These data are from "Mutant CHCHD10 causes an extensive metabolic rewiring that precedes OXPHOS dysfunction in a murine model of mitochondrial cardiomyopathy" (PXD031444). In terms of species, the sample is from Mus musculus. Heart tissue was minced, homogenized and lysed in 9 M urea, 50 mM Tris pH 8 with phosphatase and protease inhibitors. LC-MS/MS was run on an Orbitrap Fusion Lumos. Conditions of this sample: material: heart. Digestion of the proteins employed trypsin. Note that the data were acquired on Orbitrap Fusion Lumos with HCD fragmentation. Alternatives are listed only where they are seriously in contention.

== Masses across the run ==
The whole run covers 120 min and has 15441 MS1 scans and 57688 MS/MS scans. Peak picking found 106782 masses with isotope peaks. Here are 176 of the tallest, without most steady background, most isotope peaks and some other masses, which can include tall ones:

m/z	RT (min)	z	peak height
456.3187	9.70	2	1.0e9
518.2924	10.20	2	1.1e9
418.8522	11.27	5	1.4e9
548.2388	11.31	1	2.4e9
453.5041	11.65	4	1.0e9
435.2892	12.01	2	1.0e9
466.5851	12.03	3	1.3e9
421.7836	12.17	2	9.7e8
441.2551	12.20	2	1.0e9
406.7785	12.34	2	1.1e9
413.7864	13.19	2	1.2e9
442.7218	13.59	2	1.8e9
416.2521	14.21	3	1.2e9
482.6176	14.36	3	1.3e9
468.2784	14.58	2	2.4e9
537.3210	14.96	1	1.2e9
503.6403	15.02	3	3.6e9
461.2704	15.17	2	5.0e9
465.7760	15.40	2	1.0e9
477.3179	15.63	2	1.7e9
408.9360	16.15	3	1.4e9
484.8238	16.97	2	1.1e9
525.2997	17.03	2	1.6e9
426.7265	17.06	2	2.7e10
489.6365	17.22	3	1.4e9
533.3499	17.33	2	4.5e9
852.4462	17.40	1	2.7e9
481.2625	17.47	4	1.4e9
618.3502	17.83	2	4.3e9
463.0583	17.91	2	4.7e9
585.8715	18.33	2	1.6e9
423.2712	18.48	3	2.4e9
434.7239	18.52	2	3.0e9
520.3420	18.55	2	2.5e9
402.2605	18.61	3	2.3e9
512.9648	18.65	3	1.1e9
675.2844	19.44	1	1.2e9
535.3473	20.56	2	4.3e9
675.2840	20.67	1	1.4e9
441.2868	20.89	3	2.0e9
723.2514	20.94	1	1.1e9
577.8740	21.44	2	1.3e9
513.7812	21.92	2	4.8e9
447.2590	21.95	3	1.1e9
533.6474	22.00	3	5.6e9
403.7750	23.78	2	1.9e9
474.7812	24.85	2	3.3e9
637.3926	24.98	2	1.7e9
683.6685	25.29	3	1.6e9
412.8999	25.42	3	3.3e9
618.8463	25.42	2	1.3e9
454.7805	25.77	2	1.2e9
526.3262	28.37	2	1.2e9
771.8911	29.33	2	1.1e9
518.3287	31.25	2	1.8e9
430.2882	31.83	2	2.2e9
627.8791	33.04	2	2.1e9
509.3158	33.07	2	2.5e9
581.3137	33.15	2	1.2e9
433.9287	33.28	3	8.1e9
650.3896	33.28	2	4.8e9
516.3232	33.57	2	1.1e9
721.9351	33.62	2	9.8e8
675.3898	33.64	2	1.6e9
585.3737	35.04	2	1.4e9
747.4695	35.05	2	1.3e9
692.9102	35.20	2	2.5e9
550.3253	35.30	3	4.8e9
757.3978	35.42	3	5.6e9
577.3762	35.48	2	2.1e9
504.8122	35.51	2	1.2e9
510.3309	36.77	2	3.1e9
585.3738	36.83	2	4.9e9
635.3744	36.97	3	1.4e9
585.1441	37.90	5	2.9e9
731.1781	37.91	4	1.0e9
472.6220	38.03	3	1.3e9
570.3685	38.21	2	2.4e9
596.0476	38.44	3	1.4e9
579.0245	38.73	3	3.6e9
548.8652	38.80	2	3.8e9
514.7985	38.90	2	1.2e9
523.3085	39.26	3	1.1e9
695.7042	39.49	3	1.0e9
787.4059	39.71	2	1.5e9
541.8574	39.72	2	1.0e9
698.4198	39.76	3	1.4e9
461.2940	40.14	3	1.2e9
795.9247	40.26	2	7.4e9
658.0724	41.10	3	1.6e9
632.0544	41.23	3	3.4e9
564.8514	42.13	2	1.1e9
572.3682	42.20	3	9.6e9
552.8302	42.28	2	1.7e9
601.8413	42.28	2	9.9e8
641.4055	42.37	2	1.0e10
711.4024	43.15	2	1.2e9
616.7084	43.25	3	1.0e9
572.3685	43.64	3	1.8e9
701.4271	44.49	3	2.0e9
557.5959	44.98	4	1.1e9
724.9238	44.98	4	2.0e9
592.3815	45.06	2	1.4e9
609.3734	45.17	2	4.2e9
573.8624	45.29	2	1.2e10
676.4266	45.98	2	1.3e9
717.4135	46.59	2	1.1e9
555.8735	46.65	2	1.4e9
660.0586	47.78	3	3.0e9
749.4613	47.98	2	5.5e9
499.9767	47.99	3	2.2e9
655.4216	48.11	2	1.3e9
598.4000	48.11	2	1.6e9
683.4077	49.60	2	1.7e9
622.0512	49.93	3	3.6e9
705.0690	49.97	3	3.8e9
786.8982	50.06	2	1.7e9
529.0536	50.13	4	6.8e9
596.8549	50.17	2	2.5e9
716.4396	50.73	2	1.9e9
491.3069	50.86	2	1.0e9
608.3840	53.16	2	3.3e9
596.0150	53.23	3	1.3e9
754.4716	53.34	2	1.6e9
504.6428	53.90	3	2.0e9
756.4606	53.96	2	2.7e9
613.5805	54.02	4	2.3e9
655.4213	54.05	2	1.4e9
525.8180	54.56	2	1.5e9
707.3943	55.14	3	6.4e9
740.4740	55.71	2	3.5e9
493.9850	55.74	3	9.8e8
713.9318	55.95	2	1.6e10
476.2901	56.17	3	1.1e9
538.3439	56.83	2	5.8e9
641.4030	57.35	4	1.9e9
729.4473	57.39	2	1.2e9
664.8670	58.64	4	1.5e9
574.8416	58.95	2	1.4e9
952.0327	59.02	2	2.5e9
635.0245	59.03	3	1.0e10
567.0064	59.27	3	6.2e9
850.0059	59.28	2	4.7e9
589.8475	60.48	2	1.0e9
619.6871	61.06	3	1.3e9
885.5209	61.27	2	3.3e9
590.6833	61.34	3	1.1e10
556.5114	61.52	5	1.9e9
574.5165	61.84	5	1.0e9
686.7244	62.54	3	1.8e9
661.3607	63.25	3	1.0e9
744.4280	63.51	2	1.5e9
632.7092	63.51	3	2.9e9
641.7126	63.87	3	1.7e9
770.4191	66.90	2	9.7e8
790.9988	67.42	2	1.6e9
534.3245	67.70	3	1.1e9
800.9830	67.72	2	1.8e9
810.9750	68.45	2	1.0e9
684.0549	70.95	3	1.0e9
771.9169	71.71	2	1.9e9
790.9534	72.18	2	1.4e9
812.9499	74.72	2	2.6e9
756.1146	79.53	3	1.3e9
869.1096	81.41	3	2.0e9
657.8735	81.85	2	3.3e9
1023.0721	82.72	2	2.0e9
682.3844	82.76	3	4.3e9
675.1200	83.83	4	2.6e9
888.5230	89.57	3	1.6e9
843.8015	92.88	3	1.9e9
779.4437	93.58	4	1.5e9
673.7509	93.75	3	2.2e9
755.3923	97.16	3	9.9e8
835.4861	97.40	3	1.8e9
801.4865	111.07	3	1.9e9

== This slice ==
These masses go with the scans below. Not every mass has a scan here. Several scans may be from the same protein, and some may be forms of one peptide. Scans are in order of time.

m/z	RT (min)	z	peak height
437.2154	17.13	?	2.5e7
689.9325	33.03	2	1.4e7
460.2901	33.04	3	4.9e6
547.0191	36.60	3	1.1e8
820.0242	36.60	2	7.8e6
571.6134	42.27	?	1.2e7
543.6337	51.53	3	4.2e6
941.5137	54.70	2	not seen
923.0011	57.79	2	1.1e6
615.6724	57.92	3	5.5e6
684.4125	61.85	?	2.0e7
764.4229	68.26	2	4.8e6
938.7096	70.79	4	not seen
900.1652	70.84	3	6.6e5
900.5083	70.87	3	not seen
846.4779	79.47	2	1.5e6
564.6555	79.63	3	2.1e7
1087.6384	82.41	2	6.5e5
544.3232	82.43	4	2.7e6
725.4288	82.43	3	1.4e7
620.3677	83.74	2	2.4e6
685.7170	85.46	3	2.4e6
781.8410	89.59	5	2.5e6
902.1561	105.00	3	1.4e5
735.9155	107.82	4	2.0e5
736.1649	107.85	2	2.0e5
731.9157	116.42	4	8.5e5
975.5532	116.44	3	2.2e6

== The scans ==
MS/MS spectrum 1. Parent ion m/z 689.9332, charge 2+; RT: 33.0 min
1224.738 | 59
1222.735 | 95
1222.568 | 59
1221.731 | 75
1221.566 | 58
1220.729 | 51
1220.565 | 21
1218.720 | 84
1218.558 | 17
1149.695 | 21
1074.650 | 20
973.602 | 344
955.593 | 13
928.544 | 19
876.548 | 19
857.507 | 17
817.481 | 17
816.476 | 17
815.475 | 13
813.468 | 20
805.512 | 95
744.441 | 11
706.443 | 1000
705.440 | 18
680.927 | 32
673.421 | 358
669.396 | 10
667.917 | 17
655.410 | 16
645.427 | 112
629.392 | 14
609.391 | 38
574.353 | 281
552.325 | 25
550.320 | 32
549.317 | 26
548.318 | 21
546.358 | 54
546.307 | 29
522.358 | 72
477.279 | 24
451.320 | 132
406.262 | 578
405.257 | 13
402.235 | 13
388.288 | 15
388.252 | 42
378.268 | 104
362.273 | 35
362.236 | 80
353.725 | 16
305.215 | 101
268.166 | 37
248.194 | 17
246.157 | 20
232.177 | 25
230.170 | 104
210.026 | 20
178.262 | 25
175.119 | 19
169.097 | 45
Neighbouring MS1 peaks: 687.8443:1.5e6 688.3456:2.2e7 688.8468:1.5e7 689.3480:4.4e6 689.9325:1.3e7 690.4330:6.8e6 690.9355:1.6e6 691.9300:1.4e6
Matches:
1. [+304.2071]-TPAVPSAK[+304.2071] (high, 99%)
Marked peaks: [(706.44, "y4"), (406.26, "b1"), (673.42, "b4"), (973.60, "y7"), (574.35, "b3"), (451.32, "y1"), (645.43, "a4"), (378.27, "a1"), (305.22, "cleaved tag"), (805.51, "y5"), (522.36, "y2"), (546.36, "a3"), (169.10, "internal-PA"), (609.39, "y3"), (268.17, "internal-PAV"), (680.93, "p-18^2"), (928.54, "b7"), (876.55, "y6"), (857.51, "b6"), (353.73, "y4^2"), (655.41, "b4-18"), (955.59, "y7-18")]

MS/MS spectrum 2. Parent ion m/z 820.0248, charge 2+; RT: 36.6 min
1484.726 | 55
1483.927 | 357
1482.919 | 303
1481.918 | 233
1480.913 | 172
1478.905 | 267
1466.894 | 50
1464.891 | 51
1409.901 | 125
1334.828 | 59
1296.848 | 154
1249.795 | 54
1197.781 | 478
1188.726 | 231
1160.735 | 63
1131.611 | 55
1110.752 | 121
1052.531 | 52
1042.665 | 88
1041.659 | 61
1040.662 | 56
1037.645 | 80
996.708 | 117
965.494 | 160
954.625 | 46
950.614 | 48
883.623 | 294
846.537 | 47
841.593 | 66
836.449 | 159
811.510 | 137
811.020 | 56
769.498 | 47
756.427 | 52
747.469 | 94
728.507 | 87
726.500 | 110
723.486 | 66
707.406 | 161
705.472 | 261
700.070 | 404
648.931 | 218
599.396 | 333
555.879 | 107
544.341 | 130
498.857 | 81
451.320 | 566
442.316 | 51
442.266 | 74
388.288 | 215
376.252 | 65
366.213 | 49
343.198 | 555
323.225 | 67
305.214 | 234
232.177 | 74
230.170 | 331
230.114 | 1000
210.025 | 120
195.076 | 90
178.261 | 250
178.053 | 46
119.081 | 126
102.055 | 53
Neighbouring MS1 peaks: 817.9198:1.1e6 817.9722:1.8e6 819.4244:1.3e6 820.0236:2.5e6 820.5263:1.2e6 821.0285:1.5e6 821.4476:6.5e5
Matches:
1. TQLVSNLK[+304.2071]K[+304.2071] (high, 99%)
Marked peaks: [(230.11, "b2"), (451.32, "y1"), (343.20, "b3"), (1197.78, "y5"), (599.40, "y5^2"), (883.62, "y2"), (705.47, "y7^2"), (305.21, "cleaved tag"), (1188.73, "b8"), (648.93, "y6^2"), (1296.85, "y6"), (811.51, "p-17^2"), (1110.75, "y4"), (996.71, "y3"), (555.88, "y4^2"), (747.47, "internal-SNLK[+304.2071]"), (442.27, "b4"), (1160.74, "a8"), (811.02, "p-18^2"), (756.43, "b7"), (769.50, "y8^2")]

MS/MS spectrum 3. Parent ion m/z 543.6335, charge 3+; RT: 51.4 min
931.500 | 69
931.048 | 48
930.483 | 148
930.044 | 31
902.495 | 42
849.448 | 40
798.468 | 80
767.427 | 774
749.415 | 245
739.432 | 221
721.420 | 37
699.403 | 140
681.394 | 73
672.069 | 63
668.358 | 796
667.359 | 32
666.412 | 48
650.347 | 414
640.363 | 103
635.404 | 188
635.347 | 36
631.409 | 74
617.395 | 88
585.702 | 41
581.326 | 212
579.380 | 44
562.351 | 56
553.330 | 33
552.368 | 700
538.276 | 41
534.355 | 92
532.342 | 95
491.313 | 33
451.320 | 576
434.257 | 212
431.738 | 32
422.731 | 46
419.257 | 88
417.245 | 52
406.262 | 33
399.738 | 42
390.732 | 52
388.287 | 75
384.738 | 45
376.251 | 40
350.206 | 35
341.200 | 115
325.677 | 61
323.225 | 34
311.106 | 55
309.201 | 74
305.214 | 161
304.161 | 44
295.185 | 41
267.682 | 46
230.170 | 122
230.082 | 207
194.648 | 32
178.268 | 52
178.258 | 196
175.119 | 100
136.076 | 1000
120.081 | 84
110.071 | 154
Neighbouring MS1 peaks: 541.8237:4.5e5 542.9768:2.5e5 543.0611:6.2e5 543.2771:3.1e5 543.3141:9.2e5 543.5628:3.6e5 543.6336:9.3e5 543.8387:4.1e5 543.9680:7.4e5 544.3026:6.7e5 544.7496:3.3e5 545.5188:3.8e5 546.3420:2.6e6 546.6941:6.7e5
Matches:
1. [+304.2071]-EFSVYM[+15.9949]TK[+304.2071] (high, 99%)
Marked peaks: [(136.08, "immonium Y"), (668.36, "b3"), (767.43, "b4"), (552.37, "y2"), (451.32, "y1"), (650.35, "b3-18"), (749.42, "b4-18"), (739.43, "a4"), (434.26, "b1"), (581.33, "b2"), (635.40, "y3-64"), (305.21, "cleaved tag"), (930.48, "b5"), (699.40, "y3"), (341.20, "y3-18^2"), (640.36, "a3"), (534.36, "y2-18"), (120.08, "immonium F"), (798.47, "y4-64"), (681.39, "y3-18"), (311.11, "internal-YM[+15.9949]"), (422.73, "y4-18^2"), (267.68, "y2-18^2"), (399.74, "y4-64^2"), (902.50, "a5"), (350.21, "y3^2"), (406.26, "a1"), (553.33, "a2"), (431.74, "y4^2")]

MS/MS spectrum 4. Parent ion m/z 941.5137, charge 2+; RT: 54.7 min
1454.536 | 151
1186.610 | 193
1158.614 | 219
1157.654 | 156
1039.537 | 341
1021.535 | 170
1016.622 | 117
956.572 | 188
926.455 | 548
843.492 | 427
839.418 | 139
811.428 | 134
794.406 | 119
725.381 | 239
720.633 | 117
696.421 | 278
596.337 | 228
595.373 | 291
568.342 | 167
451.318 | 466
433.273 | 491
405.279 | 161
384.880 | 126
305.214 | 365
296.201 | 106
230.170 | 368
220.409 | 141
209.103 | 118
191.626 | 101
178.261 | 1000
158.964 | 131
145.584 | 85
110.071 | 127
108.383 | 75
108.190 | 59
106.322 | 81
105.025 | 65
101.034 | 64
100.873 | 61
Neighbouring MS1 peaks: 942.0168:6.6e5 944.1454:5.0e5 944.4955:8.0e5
Matches:
1. [+304.2071]-QYENSIFTGSK[+304.2071] (high, 99%)
Marked peaks: [(926.46, "b5"), (433.27, "b1"), (451.32, "y1"), (843.49, "y5"), (305.21, "cleaved tag"), (1039.54, "b6"), (595.37, "y3"), (696.42, "y4"), (725.38, "b3"), (596.34, "b2"), (1158.61, "a7"), (1186.61, "b7"), (956.57, "y6"), (1021.54, "b6-18"), (568.34, "a2"), (405.28, "a1"), (1157.65, "y8"), (839.42, "b4"), (811.43, "a4")]

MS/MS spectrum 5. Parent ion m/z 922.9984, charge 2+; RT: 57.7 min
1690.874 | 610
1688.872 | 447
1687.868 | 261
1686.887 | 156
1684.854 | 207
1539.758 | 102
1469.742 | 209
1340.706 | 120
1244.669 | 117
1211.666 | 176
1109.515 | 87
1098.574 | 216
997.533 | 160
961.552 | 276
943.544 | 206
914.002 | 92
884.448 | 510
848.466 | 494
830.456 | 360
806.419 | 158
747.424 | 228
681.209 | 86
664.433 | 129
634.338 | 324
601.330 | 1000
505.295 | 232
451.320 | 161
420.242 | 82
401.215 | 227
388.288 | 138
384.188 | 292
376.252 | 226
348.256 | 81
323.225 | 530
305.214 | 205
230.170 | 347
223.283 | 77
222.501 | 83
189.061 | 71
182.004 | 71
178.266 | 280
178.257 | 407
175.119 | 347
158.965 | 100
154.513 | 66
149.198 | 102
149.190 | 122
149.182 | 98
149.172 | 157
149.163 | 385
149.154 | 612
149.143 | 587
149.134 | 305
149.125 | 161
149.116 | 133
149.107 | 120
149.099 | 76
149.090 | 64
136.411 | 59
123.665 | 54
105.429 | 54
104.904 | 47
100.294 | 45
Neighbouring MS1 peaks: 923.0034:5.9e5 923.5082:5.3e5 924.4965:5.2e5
Matches:
1. [+304.2071]-AEEITIPADVTPER (high, 99%)
Marked peaks: [(601.33, "y5"), (884.45, "y8"), (848.47, "b5"), (830.46, "b5-18"), (175.12, "y1"), (634.34, "b3"), (384.19, "y3-17"), (961.55, "b6"), (505.30, "b2"), (747.42, "b4"), (401.22, "y3"), (376.25, "b1"), (1098.57, "y10"), (1469.74, "y13"), (943.54, "b6-18"), (305.21, "cleaved tag"), (1211.67, "y11"), (997.53, "y9"), (1340.71, "y12"), (1244.67, "b9"), (914.00, "p-18^2"), (348.26, "a1")]

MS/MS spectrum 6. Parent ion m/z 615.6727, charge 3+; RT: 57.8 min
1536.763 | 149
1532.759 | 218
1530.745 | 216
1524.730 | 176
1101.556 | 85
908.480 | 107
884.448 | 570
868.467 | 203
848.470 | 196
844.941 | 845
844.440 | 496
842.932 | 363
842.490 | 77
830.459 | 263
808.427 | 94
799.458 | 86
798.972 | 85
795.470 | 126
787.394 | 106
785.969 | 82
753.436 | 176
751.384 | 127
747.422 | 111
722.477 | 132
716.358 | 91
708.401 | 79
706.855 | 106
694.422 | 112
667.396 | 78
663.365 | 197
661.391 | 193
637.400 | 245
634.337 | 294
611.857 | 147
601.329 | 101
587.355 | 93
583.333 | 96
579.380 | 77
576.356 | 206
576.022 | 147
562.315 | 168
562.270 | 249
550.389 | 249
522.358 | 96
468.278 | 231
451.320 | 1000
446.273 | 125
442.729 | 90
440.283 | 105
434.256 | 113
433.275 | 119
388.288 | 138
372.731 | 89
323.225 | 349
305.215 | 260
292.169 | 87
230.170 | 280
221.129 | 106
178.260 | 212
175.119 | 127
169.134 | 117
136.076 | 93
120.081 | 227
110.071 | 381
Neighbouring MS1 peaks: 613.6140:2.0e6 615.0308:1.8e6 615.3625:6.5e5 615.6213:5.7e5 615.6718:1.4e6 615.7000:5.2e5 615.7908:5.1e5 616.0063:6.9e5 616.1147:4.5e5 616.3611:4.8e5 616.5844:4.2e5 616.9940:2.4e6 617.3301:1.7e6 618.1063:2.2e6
Same neutral mass as scan 5, in a different charge state and at about the same time. Shared peaks include scan 5's b3, b4, b5, y1, y5 and y8.
Matches:
1. [+304.2071]-AEEITIPADVTPER (high, 98%)
Marked peaks: [(884.45, "y8"), (634.34, "b3"), (830.46, "b5-18"), (305.22, "cleaved tag"), (848.47, "b5"), (175.12, "y1"), (747.42, "b4"), (787.39, "y7"), (601.33, "y5"), (716.36, "y6"), (442.73, "y8^2")]

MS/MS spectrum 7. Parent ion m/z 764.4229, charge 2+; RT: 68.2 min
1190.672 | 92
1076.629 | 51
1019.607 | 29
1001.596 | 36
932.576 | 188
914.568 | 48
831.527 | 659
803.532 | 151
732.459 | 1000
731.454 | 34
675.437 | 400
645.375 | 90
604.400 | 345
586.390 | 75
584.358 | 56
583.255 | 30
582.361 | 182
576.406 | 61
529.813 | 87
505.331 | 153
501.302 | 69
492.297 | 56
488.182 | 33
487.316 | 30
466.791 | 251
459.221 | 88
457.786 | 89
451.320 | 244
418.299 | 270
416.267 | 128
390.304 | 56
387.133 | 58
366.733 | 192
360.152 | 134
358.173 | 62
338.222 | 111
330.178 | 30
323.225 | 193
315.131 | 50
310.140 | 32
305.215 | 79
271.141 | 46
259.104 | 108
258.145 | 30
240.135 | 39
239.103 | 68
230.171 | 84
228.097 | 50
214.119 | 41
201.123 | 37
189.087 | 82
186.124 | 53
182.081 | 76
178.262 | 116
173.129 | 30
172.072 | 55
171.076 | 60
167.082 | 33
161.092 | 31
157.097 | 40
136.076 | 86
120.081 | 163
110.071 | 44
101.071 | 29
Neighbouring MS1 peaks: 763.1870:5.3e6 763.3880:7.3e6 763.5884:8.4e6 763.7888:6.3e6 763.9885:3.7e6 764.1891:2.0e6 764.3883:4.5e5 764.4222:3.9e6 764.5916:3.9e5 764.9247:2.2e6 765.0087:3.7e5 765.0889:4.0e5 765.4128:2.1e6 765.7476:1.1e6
Matches:
1. [+304.2071]-ISVAGVTSGNVGY (high, 99%)
Marked peaks: [(732.46, "b5"), (831.53, "b6"), (675.44, "b4"), (604.40, "b3"), (418.30, "b1"), (932.58, "b7"), (505.33, "b2"), (803.53, "a6"), (360.15, "internal-TSGN"), (259.10, "internal-SGN"), (1190.67, "b10"), (136.08, "immonium Y"), (189.09, "internal-TS"), (305.22, "cleaved tag"), (182.08, "y1"), (586.39, "b3-18"), (239.10, "y2"), (358.17, "internal-SGNV"), (576.41, "a3"), (171.08, "internal-TS-18"), (390.30, "a1"), (172.07, "internal-GN"), (186.12, "internal-NV-28"), (1076.63, "b9"), (914.57, "b7-18"), (271.14, "internal-GNV"), (214.12, "internal-NV"), (157.10, "internal-GV"), (240.14, "internal-SVA-18"), (201.12, "internal-VT"), (1001.60, "b8-18"), (161.09, "internal-TS-28"), (258.15, "internal-SVA"), (173.13, "internal-VT-28"), (487.32, "b2-18"), (1019.61, "b8")]

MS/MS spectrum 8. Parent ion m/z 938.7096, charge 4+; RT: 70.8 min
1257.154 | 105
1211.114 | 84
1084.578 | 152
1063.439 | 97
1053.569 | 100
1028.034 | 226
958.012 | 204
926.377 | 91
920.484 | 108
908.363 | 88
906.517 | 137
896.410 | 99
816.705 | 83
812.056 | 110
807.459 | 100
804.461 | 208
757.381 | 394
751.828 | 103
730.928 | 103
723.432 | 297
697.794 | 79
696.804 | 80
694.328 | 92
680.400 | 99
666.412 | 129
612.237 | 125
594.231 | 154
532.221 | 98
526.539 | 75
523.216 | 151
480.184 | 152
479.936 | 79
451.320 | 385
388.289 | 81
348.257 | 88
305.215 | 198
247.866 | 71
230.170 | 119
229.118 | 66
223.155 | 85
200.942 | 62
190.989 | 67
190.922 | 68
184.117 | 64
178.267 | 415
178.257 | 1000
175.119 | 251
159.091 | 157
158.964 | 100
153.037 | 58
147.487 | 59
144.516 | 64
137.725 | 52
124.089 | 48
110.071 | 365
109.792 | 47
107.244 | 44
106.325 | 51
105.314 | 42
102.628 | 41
Matches:
1. EGSSHNWQHITDQIGM[+15.9949]FC[+57.0215]FTGLK[+304.2071]PEQVER (fairly high, 90%)
Marked peaks: [(757.38, "y6"), (110.07, "immonium H"), (175.12, "y1"), (804.46, "y11^2"), (958.01, "y13^2"), (305.22, "cleaved tag"), (159.09, "immonium W"), (594.23, "b6-18"), (480.18, "b5-18"), (523.22, "b9-18^2"), (612.24, "b6"), (751.83, "b13-18^2"), (730.93, "y10^2"), (680.40, "y9^2"), (532.22, "b9^2"), (1063.44, "b9"), (926.38, "b8"), (908.36, "b8-18"), (696.80, "b12^2")]

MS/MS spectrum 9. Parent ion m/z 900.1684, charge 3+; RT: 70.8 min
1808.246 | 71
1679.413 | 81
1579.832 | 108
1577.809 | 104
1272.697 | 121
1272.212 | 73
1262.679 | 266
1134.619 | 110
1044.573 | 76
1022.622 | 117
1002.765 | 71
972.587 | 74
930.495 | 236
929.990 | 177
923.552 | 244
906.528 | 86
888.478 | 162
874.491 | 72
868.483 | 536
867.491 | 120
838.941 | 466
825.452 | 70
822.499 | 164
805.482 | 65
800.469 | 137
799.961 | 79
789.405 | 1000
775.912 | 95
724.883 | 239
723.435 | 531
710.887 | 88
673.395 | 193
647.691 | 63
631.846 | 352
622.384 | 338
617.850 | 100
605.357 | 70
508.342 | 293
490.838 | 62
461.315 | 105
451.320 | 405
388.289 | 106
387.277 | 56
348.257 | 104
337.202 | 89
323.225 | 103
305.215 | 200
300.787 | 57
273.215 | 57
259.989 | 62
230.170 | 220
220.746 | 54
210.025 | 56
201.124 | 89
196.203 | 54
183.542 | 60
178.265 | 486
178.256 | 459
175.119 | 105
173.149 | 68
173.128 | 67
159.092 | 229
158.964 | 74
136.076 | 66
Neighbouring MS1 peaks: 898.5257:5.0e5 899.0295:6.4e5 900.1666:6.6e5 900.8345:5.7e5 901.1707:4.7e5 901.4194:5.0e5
Matches:
1. [+304.2071]-RPDFAVSGQWEVVTVTNGK[+304.2071] (high, 99%)
Marked peaks: [(789.41, "b11^2"), (723.44, "y4"), (838.94, "b12^2"), (451.32, "y1"), (631.85, "b9^2"), (622.38, "y3"), (508.34, "y2"), (1262.68, "b9"), (923.55, "y6"), (724.88, "b10^2"), (930.50, "b14-17^2"), (159.09, "immonium W"), (305.22, "cleaved tag"), (673.40, "b3"), (929.99, "b14-18^2"), (822.50, "y5"), (888.48, "b13^2"), (1022.62, "y7"), (1134.62, "b8"), (461.32, "b1"), (1577.81, "b11"), (201.12, "internal-VT"), (337.20, "b3^2"), (906.53, "y6-17"), (605.36, "y3-17"), (173.13, "internal-VT-28"), (805.48, "y5-17")]

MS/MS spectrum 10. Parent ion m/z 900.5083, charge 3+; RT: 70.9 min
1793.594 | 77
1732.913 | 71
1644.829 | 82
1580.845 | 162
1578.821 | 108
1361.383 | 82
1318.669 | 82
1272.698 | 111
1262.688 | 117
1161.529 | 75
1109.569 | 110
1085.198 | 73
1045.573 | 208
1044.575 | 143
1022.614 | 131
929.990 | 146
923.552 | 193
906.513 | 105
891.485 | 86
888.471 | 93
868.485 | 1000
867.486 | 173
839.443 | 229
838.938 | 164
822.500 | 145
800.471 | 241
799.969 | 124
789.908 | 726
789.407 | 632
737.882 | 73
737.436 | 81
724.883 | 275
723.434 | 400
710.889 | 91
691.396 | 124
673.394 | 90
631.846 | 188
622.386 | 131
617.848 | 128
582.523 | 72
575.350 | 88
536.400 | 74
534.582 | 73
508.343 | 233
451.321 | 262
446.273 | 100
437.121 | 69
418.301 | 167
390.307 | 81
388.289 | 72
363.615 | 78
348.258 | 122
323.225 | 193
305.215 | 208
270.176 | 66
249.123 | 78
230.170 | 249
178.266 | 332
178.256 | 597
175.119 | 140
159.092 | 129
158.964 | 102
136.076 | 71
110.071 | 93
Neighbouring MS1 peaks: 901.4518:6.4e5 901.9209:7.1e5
Matches:
1. [+304.2071]-RPDFAVSGQWEVVTVTNGK[+304.2071] selected as M+1 (fairly high, 90%)
Marked peaks: [(789.91, "b11^2 13C"), (789.41, "b11^2"), (723.43, "y4"), (724.88, "b10^2"), (451.32, "y1"), (508.34, "y2"), (839.44, "b12^2 13C"), (305.22, "cleaved tag"), (923.55, "y6"), (631.85, "b9^2"), (838.94, "b12^2"), (929.99, "b14-18^2"), (822.50, "y5"), (622.39, "y3"), (1022.61, "y7"), (159.09, "immonium W"), (1262.69, "b9"), (906.51, "y6-17"), (888.47, "b13^2"), (673.39, "b3")]

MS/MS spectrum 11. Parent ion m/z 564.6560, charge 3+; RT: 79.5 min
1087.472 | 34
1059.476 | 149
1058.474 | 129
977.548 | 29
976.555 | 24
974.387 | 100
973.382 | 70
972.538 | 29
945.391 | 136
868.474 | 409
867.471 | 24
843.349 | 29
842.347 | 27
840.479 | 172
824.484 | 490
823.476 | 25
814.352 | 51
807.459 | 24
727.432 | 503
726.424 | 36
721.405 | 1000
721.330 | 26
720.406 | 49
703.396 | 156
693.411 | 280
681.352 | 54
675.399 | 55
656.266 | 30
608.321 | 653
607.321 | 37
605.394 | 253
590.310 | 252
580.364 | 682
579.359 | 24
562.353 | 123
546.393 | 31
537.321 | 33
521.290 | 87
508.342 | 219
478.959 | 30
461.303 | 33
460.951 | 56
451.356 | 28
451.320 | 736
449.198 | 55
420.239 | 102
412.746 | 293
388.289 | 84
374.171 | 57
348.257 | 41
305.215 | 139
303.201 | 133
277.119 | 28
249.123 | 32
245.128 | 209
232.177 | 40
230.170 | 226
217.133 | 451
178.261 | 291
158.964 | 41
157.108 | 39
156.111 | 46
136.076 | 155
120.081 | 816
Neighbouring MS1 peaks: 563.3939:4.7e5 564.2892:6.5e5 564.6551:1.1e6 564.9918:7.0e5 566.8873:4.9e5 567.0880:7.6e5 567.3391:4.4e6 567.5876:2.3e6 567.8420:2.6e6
Matches:
1. [+304.2071]-DTSLFPFEK[+304.2071] (high, 99%)
Marked peaks: [(721.41, "b4"), (120.08, "immonium F"), (451.32, "y1"), (580.36, "y2"), (608.32, "b3"), (727.43, "y3"), (824.48, "y4"), (217.13, "internal-FP-28"), (868.47, "b5"), (412.75, "y4^2"), (693.41, "a4"), (590.31, "b3-18"), (245.13, "internal-FP"), (840.48, "a5"), (703.40, "b4-18"), (305.22, "cleaved tag"), (562.35, "y2-18"), (420.24, "b1"), (521.29, "b2"), (374.17, "internal-PFE"), (249.12, "internal-FE-28"), (277.12, "internal-FE"), (807.46, "y4-17")]

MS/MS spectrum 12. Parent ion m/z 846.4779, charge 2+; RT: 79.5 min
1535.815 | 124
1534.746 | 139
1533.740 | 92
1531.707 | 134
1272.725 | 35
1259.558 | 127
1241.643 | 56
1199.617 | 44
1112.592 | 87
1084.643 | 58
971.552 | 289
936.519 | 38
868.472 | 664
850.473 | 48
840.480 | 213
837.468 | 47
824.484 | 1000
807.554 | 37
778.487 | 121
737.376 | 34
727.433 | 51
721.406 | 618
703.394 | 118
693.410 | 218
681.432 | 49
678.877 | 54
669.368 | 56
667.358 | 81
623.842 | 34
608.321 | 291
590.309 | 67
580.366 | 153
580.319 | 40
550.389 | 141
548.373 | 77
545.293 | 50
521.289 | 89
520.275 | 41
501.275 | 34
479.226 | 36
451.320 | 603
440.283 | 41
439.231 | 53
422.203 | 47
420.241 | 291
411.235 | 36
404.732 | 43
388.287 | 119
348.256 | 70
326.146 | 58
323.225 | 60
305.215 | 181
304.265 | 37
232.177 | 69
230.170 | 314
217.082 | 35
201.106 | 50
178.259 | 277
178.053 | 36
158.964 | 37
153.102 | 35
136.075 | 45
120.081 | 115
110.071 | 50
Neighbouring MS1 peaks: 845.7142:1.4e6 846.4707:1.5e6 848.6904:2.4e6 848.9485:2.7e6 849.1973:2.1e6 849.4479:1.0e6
The same neutral mass as scan 11, at another charge and at about the same time. Shared peaks include scan 11's b2, b3, b4, b5, y1, y2, y3 and y4.
Matches:
1. [+304.2071]-DTSLFPFEK[+304.2071] (high, 99%)
Marked peaks: [(824.48, "y4"), (868.47, "b5"), (721.41, "b4"), (451.32, "y1"), (420.24, "b1"), (608.32, "b3"), (971.55, "y5"), (693.41, "a4"), (840.48, "a5"), (305.22, "cleaved tag"), (580.37, "y2"), (703.39, "b4-18"), (120.08, "immonium F"), (521.29, "b2"), (1112.59, "b7"), (590.31, "b3-18"), (1084.64, "y6"), (1241.64, "b8"), (727.43, "y3"), (837.47, "p-18^2"), (1272.73, "y8")]

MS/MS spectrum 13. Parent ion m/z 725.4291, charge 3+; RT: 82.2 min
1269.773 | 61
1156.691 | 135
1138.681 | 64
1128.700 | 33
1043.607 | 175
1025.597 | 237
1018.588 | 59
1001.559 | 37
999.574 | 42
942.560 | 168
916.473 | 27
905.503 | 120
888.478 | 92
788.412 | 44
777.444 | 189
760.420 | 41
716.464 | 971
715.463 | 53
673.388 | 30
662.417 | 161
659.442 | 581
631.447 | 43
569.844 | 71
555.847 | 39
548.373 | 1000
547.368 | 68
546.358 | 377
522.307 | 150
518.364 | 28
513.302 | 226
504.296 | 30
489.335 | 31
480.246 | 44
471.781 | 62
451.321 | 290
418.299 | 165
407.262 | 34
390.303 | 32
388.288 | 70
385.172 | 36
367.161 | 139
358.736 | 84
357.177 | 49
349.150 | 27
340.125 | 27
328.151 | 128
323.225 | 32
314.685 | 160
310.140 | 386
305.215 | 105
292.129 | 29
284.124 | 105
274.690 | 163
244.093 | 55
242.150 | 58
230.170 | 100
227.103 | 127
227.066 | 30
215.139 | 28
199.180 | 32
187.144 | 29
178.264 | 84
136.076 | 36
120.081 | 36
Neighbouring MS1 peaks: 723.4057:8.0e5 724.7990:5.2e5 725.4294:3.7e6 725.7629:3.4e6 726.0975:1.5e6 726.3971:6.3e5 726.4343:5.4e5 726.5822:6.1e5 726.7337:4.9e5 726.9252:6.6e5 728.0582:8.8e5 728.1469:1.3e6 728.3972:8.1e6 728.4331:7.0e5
Matches:
1. [+304.2071]-LQLGPETLLQDNPK[+304.2071] (high, 99%)
Marked peaks: [(548.37, "y2"), (716.46, "b4"), (659.44, "b3"), (310.14, "internal-PET-18"), (546.36, "b2"), (451.32, "y1"), (1025.60, "b7-18"), (777.44, "y4"), (1043.61, "b7"), (942.56, "b6"), (418.30, "b1"), (274.69, "y2^2"), (662.42, "y3"), (1156.69, "b8"), (328.15, "internal-PET"), (227.10, "internal-PE"), (905.50, "y5"), (305.22, "cleaved tag"), (284.12, "internal-GPE"), (888.48, "y5-17"), (1138.68, "b8-18"), (1269.77, "b9"), (1018.59, "y6"), (242.15, "internal-QL"), (244.09, "internal-QD"), (357.18, "internal-LQD"), (631.45, "a3"), (760.42, "y4-17"), (1001.56, "y6-17"), (385.17, "internal-GPET"), (1128.70, "a8"), (390.30, "a1"), (187.14, "internal-TL-28"), (518.36, "a2"), (215.14, "internal-TL")]

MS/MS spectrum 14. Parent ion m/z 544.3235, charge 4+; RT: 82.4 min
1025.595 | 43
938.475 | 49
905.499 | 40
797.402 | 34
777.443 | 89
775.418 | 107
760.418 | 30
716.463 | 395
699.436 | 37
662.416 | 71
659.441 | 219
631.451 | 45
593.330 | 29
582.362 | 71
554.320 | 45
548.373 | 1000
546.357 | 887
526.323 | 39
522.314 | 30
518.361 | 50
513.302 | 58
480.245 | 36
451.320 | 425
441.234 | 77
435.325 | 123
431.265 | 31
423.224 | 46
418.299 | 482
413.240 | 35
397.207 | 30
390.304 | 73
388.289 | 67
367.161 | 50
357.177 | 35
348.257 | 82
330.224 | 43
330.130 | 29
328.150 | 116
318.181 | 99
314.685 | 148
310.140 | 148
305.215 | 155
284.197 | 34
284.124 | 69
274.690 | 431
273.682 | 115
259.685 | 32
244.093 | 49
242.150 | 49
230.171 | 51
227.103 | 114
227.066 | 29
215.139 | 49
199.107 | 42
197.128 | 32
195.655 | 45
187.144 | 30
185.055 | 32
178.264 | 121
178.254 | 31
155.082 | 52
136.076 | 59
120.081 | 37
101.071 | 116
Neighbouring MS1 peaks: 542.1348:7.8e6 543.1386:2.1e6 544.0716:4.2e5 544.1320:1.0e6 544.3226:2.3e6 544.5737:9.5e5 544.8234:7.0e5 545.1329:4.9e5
Same neutral mass as scan 13, at another charge and at about the same time. The peaks in common include that scan's b3, b4, y1, y2, y2^2, y3, y4 and y5.
Matches:
1. [+304.2071]-LQLGPETLLQDNPK[+304.2071] (high, 99%)
Marked peaks: [(548.37, "y2"), (546.36, "b2"), (418.30, "b1"), (274.69, "y2^2"), (451.32, "y1"), (716.46, "b4"), (659.44, "b3"), (305.22, "cleaved tag"), (310.14, "internal-PET-18"), (328.15, "internal-PET"), (101.07, "immonium Q"), (227.10, "internal-PE"), (777.44, "y4"), (441.23, "internal-PETL"), (390.30, "a1"), (662.42, "y3"), (284.12, "internal-GPE"), (155.08, "internal-GP"), (518.36, "a2"), (215.14, "internal-TL"), (242.15, "internal-QL"), (244.09, "internal-QD"), (554.32, "internal-PETLL"), (631.45, "a3"), (1025.60, "b7-18"), (199.11, "internal-PE-28"), (905.50, "y5"), (699.44, "b4-17"), (357.18, "internal-LQD"), (197.13, "internal-TL-18"), (397.21, "internal-LGPE"), (760.42, "y4-17"), (187.14, "internal-TL-28")]

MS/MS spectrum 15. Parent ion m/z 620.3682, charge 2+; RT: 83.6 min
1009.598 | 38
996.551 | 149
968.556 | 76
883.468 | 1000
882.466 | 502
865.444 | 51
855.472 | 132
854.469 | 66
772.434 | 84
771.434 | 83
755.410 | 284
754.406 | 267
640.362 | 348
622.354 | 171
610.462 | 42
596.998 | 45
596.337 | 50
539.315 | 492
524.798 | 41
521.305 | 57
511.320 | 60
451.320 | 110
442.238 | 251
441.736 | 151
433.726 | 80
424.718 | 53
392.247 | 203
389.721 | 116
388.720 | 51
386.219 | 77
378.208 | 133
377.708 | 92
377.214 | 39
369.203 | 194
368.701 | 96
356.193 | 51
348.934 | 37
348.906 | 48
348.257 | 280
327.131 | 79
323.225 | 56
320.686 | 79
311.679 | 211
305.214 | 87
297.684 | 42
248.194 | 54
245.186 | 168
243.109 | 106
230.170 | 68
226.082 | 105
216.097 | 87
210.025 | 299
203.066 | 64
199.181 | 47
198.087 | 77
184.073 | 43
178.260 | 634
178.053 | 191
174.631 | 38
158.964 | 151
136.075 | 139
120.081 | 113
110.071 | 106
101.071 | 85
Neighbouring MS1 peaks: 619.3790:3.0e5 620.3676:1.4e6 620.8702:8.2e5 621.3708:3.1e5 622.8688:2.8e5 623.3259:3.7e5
Matches:
1. [+304.2071]-SFTNQIIL (high, 99%)
Marked peaks: [(882.47, "b5"), (539.32, "b2"), (640.36, "b3"), (754.41, "b4"), (392.25, "b1"), (622.35, "b3-18"), (245.19, "y2"), (120.08, "immonium F"), (305.21, "cleaved tag"), (101.07, "immonium Q"), (854.47, "a5"), (511.32, "a2"), (521.31, "b2-18"), (356.19, "internal-NQI"), (865.44, "b5-17")]

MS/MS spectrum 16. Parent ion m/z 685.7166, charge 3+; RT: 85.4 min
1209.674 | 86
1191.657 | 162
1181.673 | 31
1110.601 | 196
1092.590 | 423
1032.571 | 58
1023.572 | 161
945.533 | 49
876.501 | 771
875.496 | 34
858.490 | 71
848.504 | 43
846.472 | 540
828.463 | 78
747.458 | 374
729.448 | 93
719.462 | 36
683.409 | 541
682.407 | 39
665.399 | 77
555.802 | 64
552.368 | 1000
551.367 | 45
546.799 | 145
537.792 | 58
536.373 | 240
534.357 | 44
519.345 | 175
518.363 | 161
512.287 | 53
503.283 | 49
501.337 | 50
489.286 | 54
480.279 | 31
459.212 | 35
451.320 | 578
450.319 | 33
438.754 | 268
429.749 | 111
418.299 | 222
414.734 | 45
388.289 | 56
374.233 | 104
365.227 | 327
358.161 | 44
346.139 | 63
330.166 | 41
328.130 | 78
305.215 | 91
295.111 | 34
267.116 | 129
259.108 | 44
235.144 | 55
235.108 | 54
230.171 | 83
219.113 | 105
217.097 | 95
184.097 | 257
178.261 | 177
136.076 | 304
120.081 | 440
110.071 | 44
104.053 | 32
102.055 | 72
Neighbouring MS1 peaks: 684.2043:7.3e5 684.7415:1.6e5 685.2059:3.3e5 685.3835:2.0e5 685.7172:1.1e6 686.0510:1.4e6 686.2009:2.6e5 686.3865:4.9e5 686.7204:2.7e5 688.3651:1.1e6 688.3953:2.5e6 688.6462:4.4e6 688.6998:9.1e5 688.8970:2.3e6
Matches:
1. [+304.2071]-LTK[+100.0160]EFSVYMTK[+304.2071] (fairly high, 90%)
Marked peaks: [(552.37, "y2"), (876.50, "b4"), (451.32, "y1"), (683.41, "y3"), (846.47, "y4"), (120.08, "immonium F"), (1092.59, "b6-18"), (747.46, "b3"), (365.23, "b3-18^2"), (136.08, "immonium Y"), (438.75, "b4^2"), (418.30, "b1"), (1110.60, "b6"), (519.35, "b2"), (1191.66, "b7-18"), (1023.57, "b5"), (546.80, "b6-18^2"), (267.12, "internal-YM-28"), (429.75, "b4-18^2"), (374.23, "b3^2"), (217.10, "internal-FS-18"), (729.45, "b3-18"), (305.22, "cleaved tag"), (1209.67, "b7"), (828.46, "y4-18"), (665.40, "y3-18"), (102.06, "immonium E"), (858.49, "b4-18"), (555.80, "b6^2"), (1032.57, "y6"), (235.11, "internal-FS"), (512.29, "b5^2"), (501.34, "b2-18"), (945.53, "y5"), (503.28, "b5-18^2"), (414.73, "y4-18^2"), (534.36, "y2-18"), (358.16, "internal-K[+100.0160]E"), (848.50, "a4"), (330.17, "internal-TK[+100.0160]"), (719.46, "a3"), (459.21, "internal-TK[+100.0160]E"), (295.11, "internal-YM"), (104.05, "immonium M"), (1181.67, "a7")]

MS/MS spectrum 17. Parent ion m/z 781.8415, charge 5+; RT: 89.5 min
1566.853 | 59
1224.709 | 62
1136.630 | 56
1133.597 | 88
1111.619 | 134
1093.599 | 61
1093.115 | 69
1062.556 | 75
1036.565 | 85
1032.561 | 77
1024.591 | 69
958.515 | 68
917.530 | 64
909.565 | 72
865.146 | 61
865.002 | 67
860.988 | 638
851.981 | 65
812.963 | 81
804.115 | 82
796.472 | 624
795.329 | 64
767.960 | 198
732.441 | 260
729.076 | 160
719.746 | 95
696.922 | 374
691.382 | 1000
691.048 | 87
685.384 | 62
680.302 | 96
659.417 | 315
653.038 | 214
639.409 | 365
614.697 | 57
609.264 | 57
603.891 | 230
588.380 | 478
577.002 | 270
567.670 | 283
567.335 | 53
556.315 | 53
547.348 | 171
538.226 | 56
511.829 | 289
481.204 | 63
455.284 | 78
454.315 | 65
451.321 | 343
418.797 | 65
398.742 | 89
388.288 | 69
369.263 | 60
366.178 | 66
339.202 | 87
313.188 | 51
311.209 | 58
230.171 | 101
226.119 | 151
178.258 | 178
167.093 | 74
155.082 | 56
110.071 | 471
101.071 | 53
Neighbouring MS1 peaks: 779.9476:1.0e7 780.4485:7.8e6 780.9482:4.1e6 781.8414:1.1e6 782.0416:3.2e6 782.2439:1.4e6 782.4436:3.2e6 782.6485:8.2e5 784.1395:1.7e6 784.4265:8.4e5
Matches:
1. [+304.2071]-K[+304.2071]VADALAS[+27.9949]AAGHLDDLPGALSALSDLHAHK[+304.2071] (fairly high, 90%)
Marked peaks: [(691.38, "b15^3"), (860.99, "y14^2"), (796.47, "y4"), (588.38, "y2"), (110.07, "immonium H"), (696.92, "b8^2"), (639.41, "b7^2"), (451.32, "y1"), (659.42, "y3"), (511.83, "b4^2"), (577.00, "b12^3"), (732.44, "b9^2"), (603.89, "b6^2"), (653.04, "b14^3"), (767.96, "b10^2"), (547.35, "b5^2"), (729.08, "b16^3"), (226.12, "internal-PGA"), (1111.62, "y7"), (398.74, "y4^2"), (339.20, "internal-LPGA"), (1036.57, "b15^2"), (804.12, "b19^3"), (455.28, "y5^2"), (1032.56, "y17^2"), (909.57, "y5"), (1024.59, "y6"), (1093.12, "b16^2"), (865.00, "b12^2"), (366.18, "internal-HLD"), (454.32, "b3^2"), (418.80, "b2^2"), (851.98, "y14-18^2"), (917.53, "y15^2"), (481.20, "internal-HLDD"), (1224.71, "y8"), (1093.60, "y7-18"), (369.26, "b1^2"), (614.70, "b13^3"), (155.08, "internal-PG"), (556.32, "y7^2")]

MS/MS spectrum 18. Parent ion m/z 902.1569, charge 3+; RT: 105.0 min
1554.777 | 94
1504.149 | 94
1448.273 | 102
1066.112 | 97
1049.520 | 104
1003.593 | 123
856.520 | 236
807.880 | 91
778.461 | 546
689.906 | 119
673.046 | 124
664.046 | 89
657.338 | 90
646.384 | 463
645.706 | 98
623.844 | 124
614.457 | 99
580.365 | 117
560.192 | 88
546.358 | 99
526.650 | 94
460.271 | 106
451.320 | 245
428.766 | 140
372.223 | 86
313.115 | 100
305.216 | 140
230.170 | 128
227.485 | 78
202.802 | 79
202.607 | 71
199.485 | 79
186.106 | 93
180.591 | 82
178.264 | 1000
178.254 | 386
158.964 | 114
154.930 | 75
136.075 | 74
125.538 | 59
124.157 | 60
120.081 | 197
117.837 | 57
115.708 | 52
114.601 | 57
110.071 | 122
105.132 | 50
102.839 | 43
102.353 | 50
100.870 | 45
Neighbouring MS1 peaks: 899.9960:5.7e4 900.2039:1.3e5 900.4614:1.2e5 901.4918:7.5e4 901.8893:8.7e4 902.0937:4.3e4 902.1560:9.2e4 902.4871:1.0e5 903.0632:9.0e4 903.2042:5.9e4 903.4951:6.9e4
Matches:
1. [+304.2071]-NLNPIFNESFAFDIPTEK[+304.2071] (fairly high, 90%)
Marked peaks: [(778.46, "y4"), (646.38, "b3"), (451.32, "y1"), (856.52, "b5"), (120.08, "immonium F"), (305.22, "cleaved tag"), (1003.59, "b6"), (580.37, "y2")]

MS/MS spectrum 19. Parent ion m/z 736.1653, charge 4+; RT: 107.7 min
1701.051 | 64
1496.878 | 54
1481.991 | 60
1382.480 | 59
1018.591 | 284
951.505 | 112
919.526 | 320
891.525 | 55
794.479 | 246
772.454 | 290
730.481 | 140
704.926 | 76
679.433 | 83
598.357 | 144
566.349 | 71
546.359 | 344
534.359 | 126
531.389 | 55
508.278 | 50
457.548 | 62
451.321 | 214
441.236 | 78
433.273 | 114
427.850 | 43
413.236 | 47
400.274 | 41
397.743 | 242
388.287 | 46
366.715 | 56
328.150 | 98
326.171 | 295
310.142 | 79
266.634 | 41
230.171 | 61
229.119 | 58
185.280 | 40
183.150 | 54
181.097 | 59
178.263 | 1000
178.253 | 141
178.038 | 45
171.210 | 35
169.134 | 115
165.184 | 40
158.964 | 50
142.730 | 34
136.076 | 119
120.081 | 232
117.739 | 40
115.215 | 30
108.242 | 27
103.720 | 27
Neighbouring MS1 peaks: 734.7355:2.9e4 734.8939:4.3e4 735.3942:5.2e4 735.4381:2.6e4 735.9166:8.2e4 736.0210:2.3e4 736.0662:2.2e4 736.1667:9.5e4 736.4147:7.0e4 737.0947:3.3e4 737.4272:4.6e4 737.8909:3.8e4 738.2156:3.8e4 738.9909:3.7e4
Matches:
1. [+304.2071]-QLPEFVPLDYSIPTEIPVM[+15.9949]K[+304.2071] selected as M+1 (fairly high, 90%)
Marked peaks: [(546.36, "b2"), (919.53, "b5"), (326.17, "internal-PLD"), (772.45, "b4"), (1018.59, "b6"), (794.48, "y4"), (397.74, "y4^2"), (120.08, "immonium F"), (451.32, "y1"), (598.36, "y2"), (730.48, "y4-64"), (534.36, "y2-64"), (136.08, "immonium Y"), (433.27, "b1"), (328.15, "internal-PTE"), (310.14, "internal-PTE-18"), (441.24, "internal-IPTE"), (229.12, "internal-LD"), (891.53, "a5")]

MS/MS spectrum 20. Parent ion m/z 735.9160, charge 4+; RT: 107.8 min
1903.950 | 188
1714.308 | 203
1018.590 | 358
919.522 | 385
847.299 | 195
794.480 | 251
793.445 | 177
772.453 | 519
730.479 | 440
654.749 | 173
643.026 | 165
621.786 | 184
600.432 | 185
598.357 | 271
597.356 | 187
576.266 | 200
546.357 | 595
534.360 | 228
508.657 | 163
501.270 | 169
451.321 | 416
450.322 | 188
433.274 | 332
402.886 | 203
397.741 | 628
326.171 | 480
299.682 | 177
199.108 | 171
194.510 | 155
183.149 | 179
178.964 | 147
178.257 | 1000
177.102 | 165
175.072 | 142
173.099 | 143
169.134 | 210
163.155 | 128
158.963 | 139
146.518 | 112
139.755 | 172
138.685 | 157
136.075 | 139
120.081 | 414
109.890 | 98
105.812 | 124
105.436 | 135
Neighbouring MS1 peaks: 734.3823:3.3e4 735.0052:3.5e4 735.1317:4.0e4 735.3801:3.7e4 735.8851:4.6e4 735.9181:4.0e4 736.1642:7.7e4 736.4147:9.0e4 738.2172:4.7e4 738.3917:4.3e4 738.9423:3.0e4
Matches:
1. [+304.2071]-QLPEFVPLDYSIPTEIPVM[+15.9949]K[+304.2071] (fairly high, 90%)
Marked peaks: [(397.74, "y4^2"), (546.36, "b2"), (772.45, "b4"), (326.17, "internal-PLD"), (730.48, "y4-64"), (451.32, "y1"), (120.08, "immonium F"), (919.52, "b5"), (1018.59, "b6"), (433.27, "b1"), (598.36, "y2"), (794.48, "y4"), (534.36, "y2-64"), (576.27, "internal-PLDYS"), (299.68, "y2^2"), (136.08, "immonium Y")]

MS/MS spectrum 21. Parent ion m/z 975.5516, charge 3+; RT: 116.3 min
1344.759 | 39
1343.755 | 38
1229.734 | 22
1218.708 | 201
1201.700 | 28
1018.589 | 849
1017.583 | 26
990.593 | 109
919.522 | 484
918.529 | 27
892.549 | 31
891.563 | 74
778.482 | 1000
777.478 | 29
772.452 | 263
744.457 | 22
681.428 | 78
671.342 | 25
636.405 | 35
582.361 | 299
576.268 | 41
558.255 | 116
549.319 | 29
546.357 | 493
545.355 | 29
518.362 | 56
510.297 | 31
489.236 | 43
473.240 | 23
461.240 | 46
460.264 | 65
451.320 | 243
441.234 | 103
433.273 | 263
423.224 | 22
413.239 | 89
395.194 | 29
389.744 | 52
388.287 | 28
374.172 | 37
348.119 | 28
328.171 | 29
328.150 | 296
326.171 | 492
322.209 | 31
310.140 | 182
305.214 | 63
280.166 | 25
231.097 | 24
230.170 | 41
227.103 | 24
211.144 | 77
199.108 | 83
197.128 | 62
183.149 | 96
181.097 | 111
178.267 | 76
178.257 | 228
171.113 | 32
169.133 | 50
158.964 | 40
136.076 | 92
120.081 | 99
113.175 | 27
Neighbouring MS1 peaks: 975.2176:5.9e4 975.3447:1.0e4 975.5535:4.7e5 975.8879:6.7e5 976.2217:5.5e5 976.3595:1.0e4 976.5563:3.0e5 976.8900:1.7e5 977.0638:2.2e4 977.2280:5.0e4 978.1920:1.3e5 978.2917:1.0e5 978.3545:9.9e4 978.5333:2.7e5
Relative to scan 20, this peptide measures about 16.00 Da lighter. Shared peaks include scan 20's b1, b2, b4, b5, b6 and y1. Shifted by that mass, divided by the ion's charge: scan 20's y2 to 582.36, y4 to 778.48, y4^2 to 389.74.
Matches:
1. [+304.2071]-QLPEFVPLDYSIPTEIPVMK[+304.2071] (high, 99%)
Marked peaks: [(778.48, "y4"), (1018.59, "b6"), (546.36, "b2"), (326.17, "internal-PLD"), (919.52, "b5"), (582.36, "y2"), (328.15, "internal-PTE"), (772.45, "b4"), (433.27, "b1"), (451.32, "y1"), (1218.71, "y8"), (310.14, "internal-PTE-18"), (181.10, "internal-PT-18"), (990.59, "a6"), (441.23, "internal-IPTE"), (120.08, "immonium F"), (183.15, "internal-LP-28"), (136.08, "immonium Y"), (199.11, "internal-PT"), (681.43, "y3"), (211.14, "internal-LP"), (891.56, "y5"), (305.21, "cleaved tag"), (197.13, "internal-VP"), (518.36, "a2"), (389.74, "y4^2"), (169.13, "internal-VP-28"), (461.24, "internal-YSIP"), (489.24, "internal-PLDY"), (576.27, "internal-PLDYS"), (1344.76, "b9 13C"), (1343.76, "b9"), (374.17, "internal-PEF"), (171.11, "internal-PT-28"), (328.17, "internal-PVM"), (231.10, "internal-TE"), (227.10, "internal-PE"), (473.24, "internal-PEFV"), (744.46, "a4")]

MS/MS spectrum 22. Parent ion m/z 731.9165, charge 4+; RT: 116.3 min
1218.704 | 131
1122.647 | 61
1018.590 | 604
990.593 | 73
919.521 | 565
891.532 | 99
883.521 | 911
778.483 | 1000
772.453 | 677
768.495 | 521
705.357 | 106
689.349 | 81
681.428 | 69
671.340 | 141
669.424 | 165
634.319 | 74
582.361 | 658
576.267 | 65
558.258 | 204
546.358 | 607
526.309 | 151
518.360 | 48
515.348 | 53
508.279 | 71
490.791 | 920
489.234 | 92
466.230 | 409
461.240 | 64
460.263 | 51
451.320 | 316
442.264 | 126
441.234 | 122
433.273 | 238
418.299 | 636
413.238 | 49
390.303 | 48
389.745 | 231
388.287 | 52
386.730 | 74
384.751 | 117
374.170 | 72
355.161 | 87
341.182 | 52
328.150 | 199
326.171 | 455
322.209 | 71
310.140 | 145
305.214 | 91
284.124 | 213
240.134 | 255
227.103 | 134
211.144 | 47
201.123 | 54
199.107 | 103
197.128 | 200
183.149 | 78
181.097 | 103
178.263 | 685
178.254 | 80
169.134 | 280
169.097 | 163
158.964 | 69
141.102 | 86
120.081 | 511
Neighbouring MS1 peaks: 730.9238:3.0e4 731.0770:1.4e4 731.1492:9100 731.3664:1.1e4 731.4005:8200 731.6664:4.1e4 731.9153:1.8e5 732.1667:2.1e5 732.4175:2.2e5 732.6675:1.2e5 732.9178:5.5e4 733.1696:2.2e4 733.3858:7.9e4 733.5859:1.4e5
Same neutral mass as scan 21, at another charge and at about the same time. Shared peaks include scan 21's b5, b6, y1, y2, y3, y4, y4^2 and y8.
Matches:
1. [+304.2071]-QLPEFVPLDYSIPTEIPVMK[+304.2071] (high, 99%)
Marked peaks: [(778.48, "y4"), (772.45, "b4"), (582.36, "y2"), (546.36, "b2"), (1018.59, "b6"), (919.52, "b5"), (120.08, "immonium F"), (326.17, "internal-PLD"), (451.32, "y1"), (433.27, "b1"), (389.75, "y4^2"), (328.15, "internal-PTE"), (310.14, "internal-PTE-18"), (1218.70, "y8"), (441.23, "internal-IPTE"), (891.53, "a5"), (489.23, "internal-PLDY"), (305.21, "cleaved tag"), (689.35, "internal-PLDYSI"), (990.59, "a6"), (374.17, "internal-PEF"), (681.43, "y3"), (576.27, "internal-PLDYS"), (461.24, "internal-YSIP"), (518.36, "a2")]

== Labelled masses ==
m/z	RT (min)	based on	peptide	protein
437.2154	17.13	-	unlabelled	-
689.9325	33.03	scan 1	[+304.2071]-TPAVPSAK[+304.2071]	Amacr
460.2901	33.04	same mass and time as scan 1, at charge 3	[+304.2071]-TPAVPSAK[+304.2071]	Amacr
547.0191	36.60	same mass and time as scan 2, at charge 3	TQLVSNLK[+304.2071]K[+304.2071]	Got2
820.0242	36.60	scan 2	TQLVSNLK[+304.2071]K[+304.2071]	Got2
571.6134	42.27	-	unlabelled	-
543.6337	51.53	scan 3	[+304.2071]-EFSVYM[+15.9949]TK[+304.2071]	Got2
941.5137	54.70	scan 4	[+304.2071]-QYENSIFTGSK[+304.2071]	Mrps30
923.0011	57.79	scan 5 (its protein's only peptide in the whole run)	[+304.2071]-AEEITIPADVTPER	Rhot1 (rests on one peptide)
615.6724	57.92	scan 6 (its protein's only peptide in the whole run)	[+304.2071]-AEEITIPADVTPER	Rhot1 (rests on one peptide)
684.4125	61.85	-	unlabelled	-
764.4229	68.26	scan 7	[+304.2071]-ISVAGVTSGNVGY	Got2
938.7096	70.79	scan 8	EGSSHNWQHITDQIGM[+15.9949]FC[+57.0215]FTGLK[+304.2071]PEQVER	Got2
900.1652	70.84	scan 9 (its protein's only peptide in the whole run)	[+304.2071]-RPDFAVSGQWEVVTVTNGK[+304.2071]	Fmo1 (rests on one peptide)
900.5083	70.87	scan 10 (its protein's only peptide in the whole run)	[+304.2071]-RPDFAVSGQWEVVTVTNGK[+304.2071] selected as M+1	Fmo1 (rests on one peptide)
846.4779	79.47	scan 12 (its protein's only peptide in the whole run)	[+304.2071]-DTSLFPFEK[+304.2071]	Mrpl40 (rests on one peptide)
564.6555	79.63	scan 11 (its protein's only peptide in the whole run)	[+304.2071]-DTSLFPFEK[+304.2071]	Mrpl40 (rests on one peptide)
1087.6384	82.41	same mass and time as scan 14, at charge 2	[+304.2071]-LQLGPETLLQDNPK[+304.2071]	Amacr
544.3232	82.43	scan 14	[+304.2071]-LQLGPETLLQDNPK[+304.2071]	Amacr
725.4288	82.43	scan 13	[+304.2071]-LQLGPETLLQDNPK[+304.2071]	Amacr
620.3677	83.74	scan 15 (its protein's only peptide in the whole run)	[+304.2071]-SFTNQIIL	Gmppa (rests on one peptide)
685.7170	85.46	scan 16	[+304.2071]-LTK[+100.0160]EFSVYMTK[+304.2071]	Got2
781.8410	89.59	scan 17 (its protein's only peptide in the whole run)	[+304.2071]-K[+304.2071]VADALAS[+27.9949]AAGHLDDLPGALSALSDLHAHK[+304.2071]	Hba (or a close relative) (rests on one peptide)
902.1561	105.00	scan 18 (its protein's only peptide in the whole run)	[+304.2071]-NLNPIFNESFAFDIPTEK[+304.2071]	Syt7 (rests on one peptide)
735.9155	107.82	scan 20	[+304.2071]-QLPEFVPLDYSIPTEIPVM[+15.9949]K[+304.2071]	Mrps30
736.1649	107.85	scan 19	[+304.2071]-QLPEFVPLDYSIPTEIPVM[+15.9949]K[+304.2071] selected as M+1	Mrps30
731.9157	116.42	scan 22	[+304.2071]-QLPEFVPLDYSIPTEIPVMK[+304.2071]	Mrps30
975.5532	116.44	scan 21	[+304.2071]-QLPEFVPLDYSIPTEIPVMK[+304.2071]	Mrps30

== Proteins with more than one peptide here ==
- Scans 1, 13 and 14: 2 peptides of Alpha-methylacyl-CoA racemase (Amacr, O09174). These scans cover residues 87-100 and 333-340 of its 381 residues.
- Scans 2, 3, 7, 8 and 16: 5 peptides of Aspartate aminotransferase, mitochondrial (Got2, P05202). These scans cover residues 356-404 and 408-420 of its 430 residues.
- Scans 4, 19, 20, 21 and 22: 2 peptides of Large ribosomal subunit protein mL65 (Mrps30, Q9D0G0). These scans cover residues 240-259 and 271-281 of its 442 residues.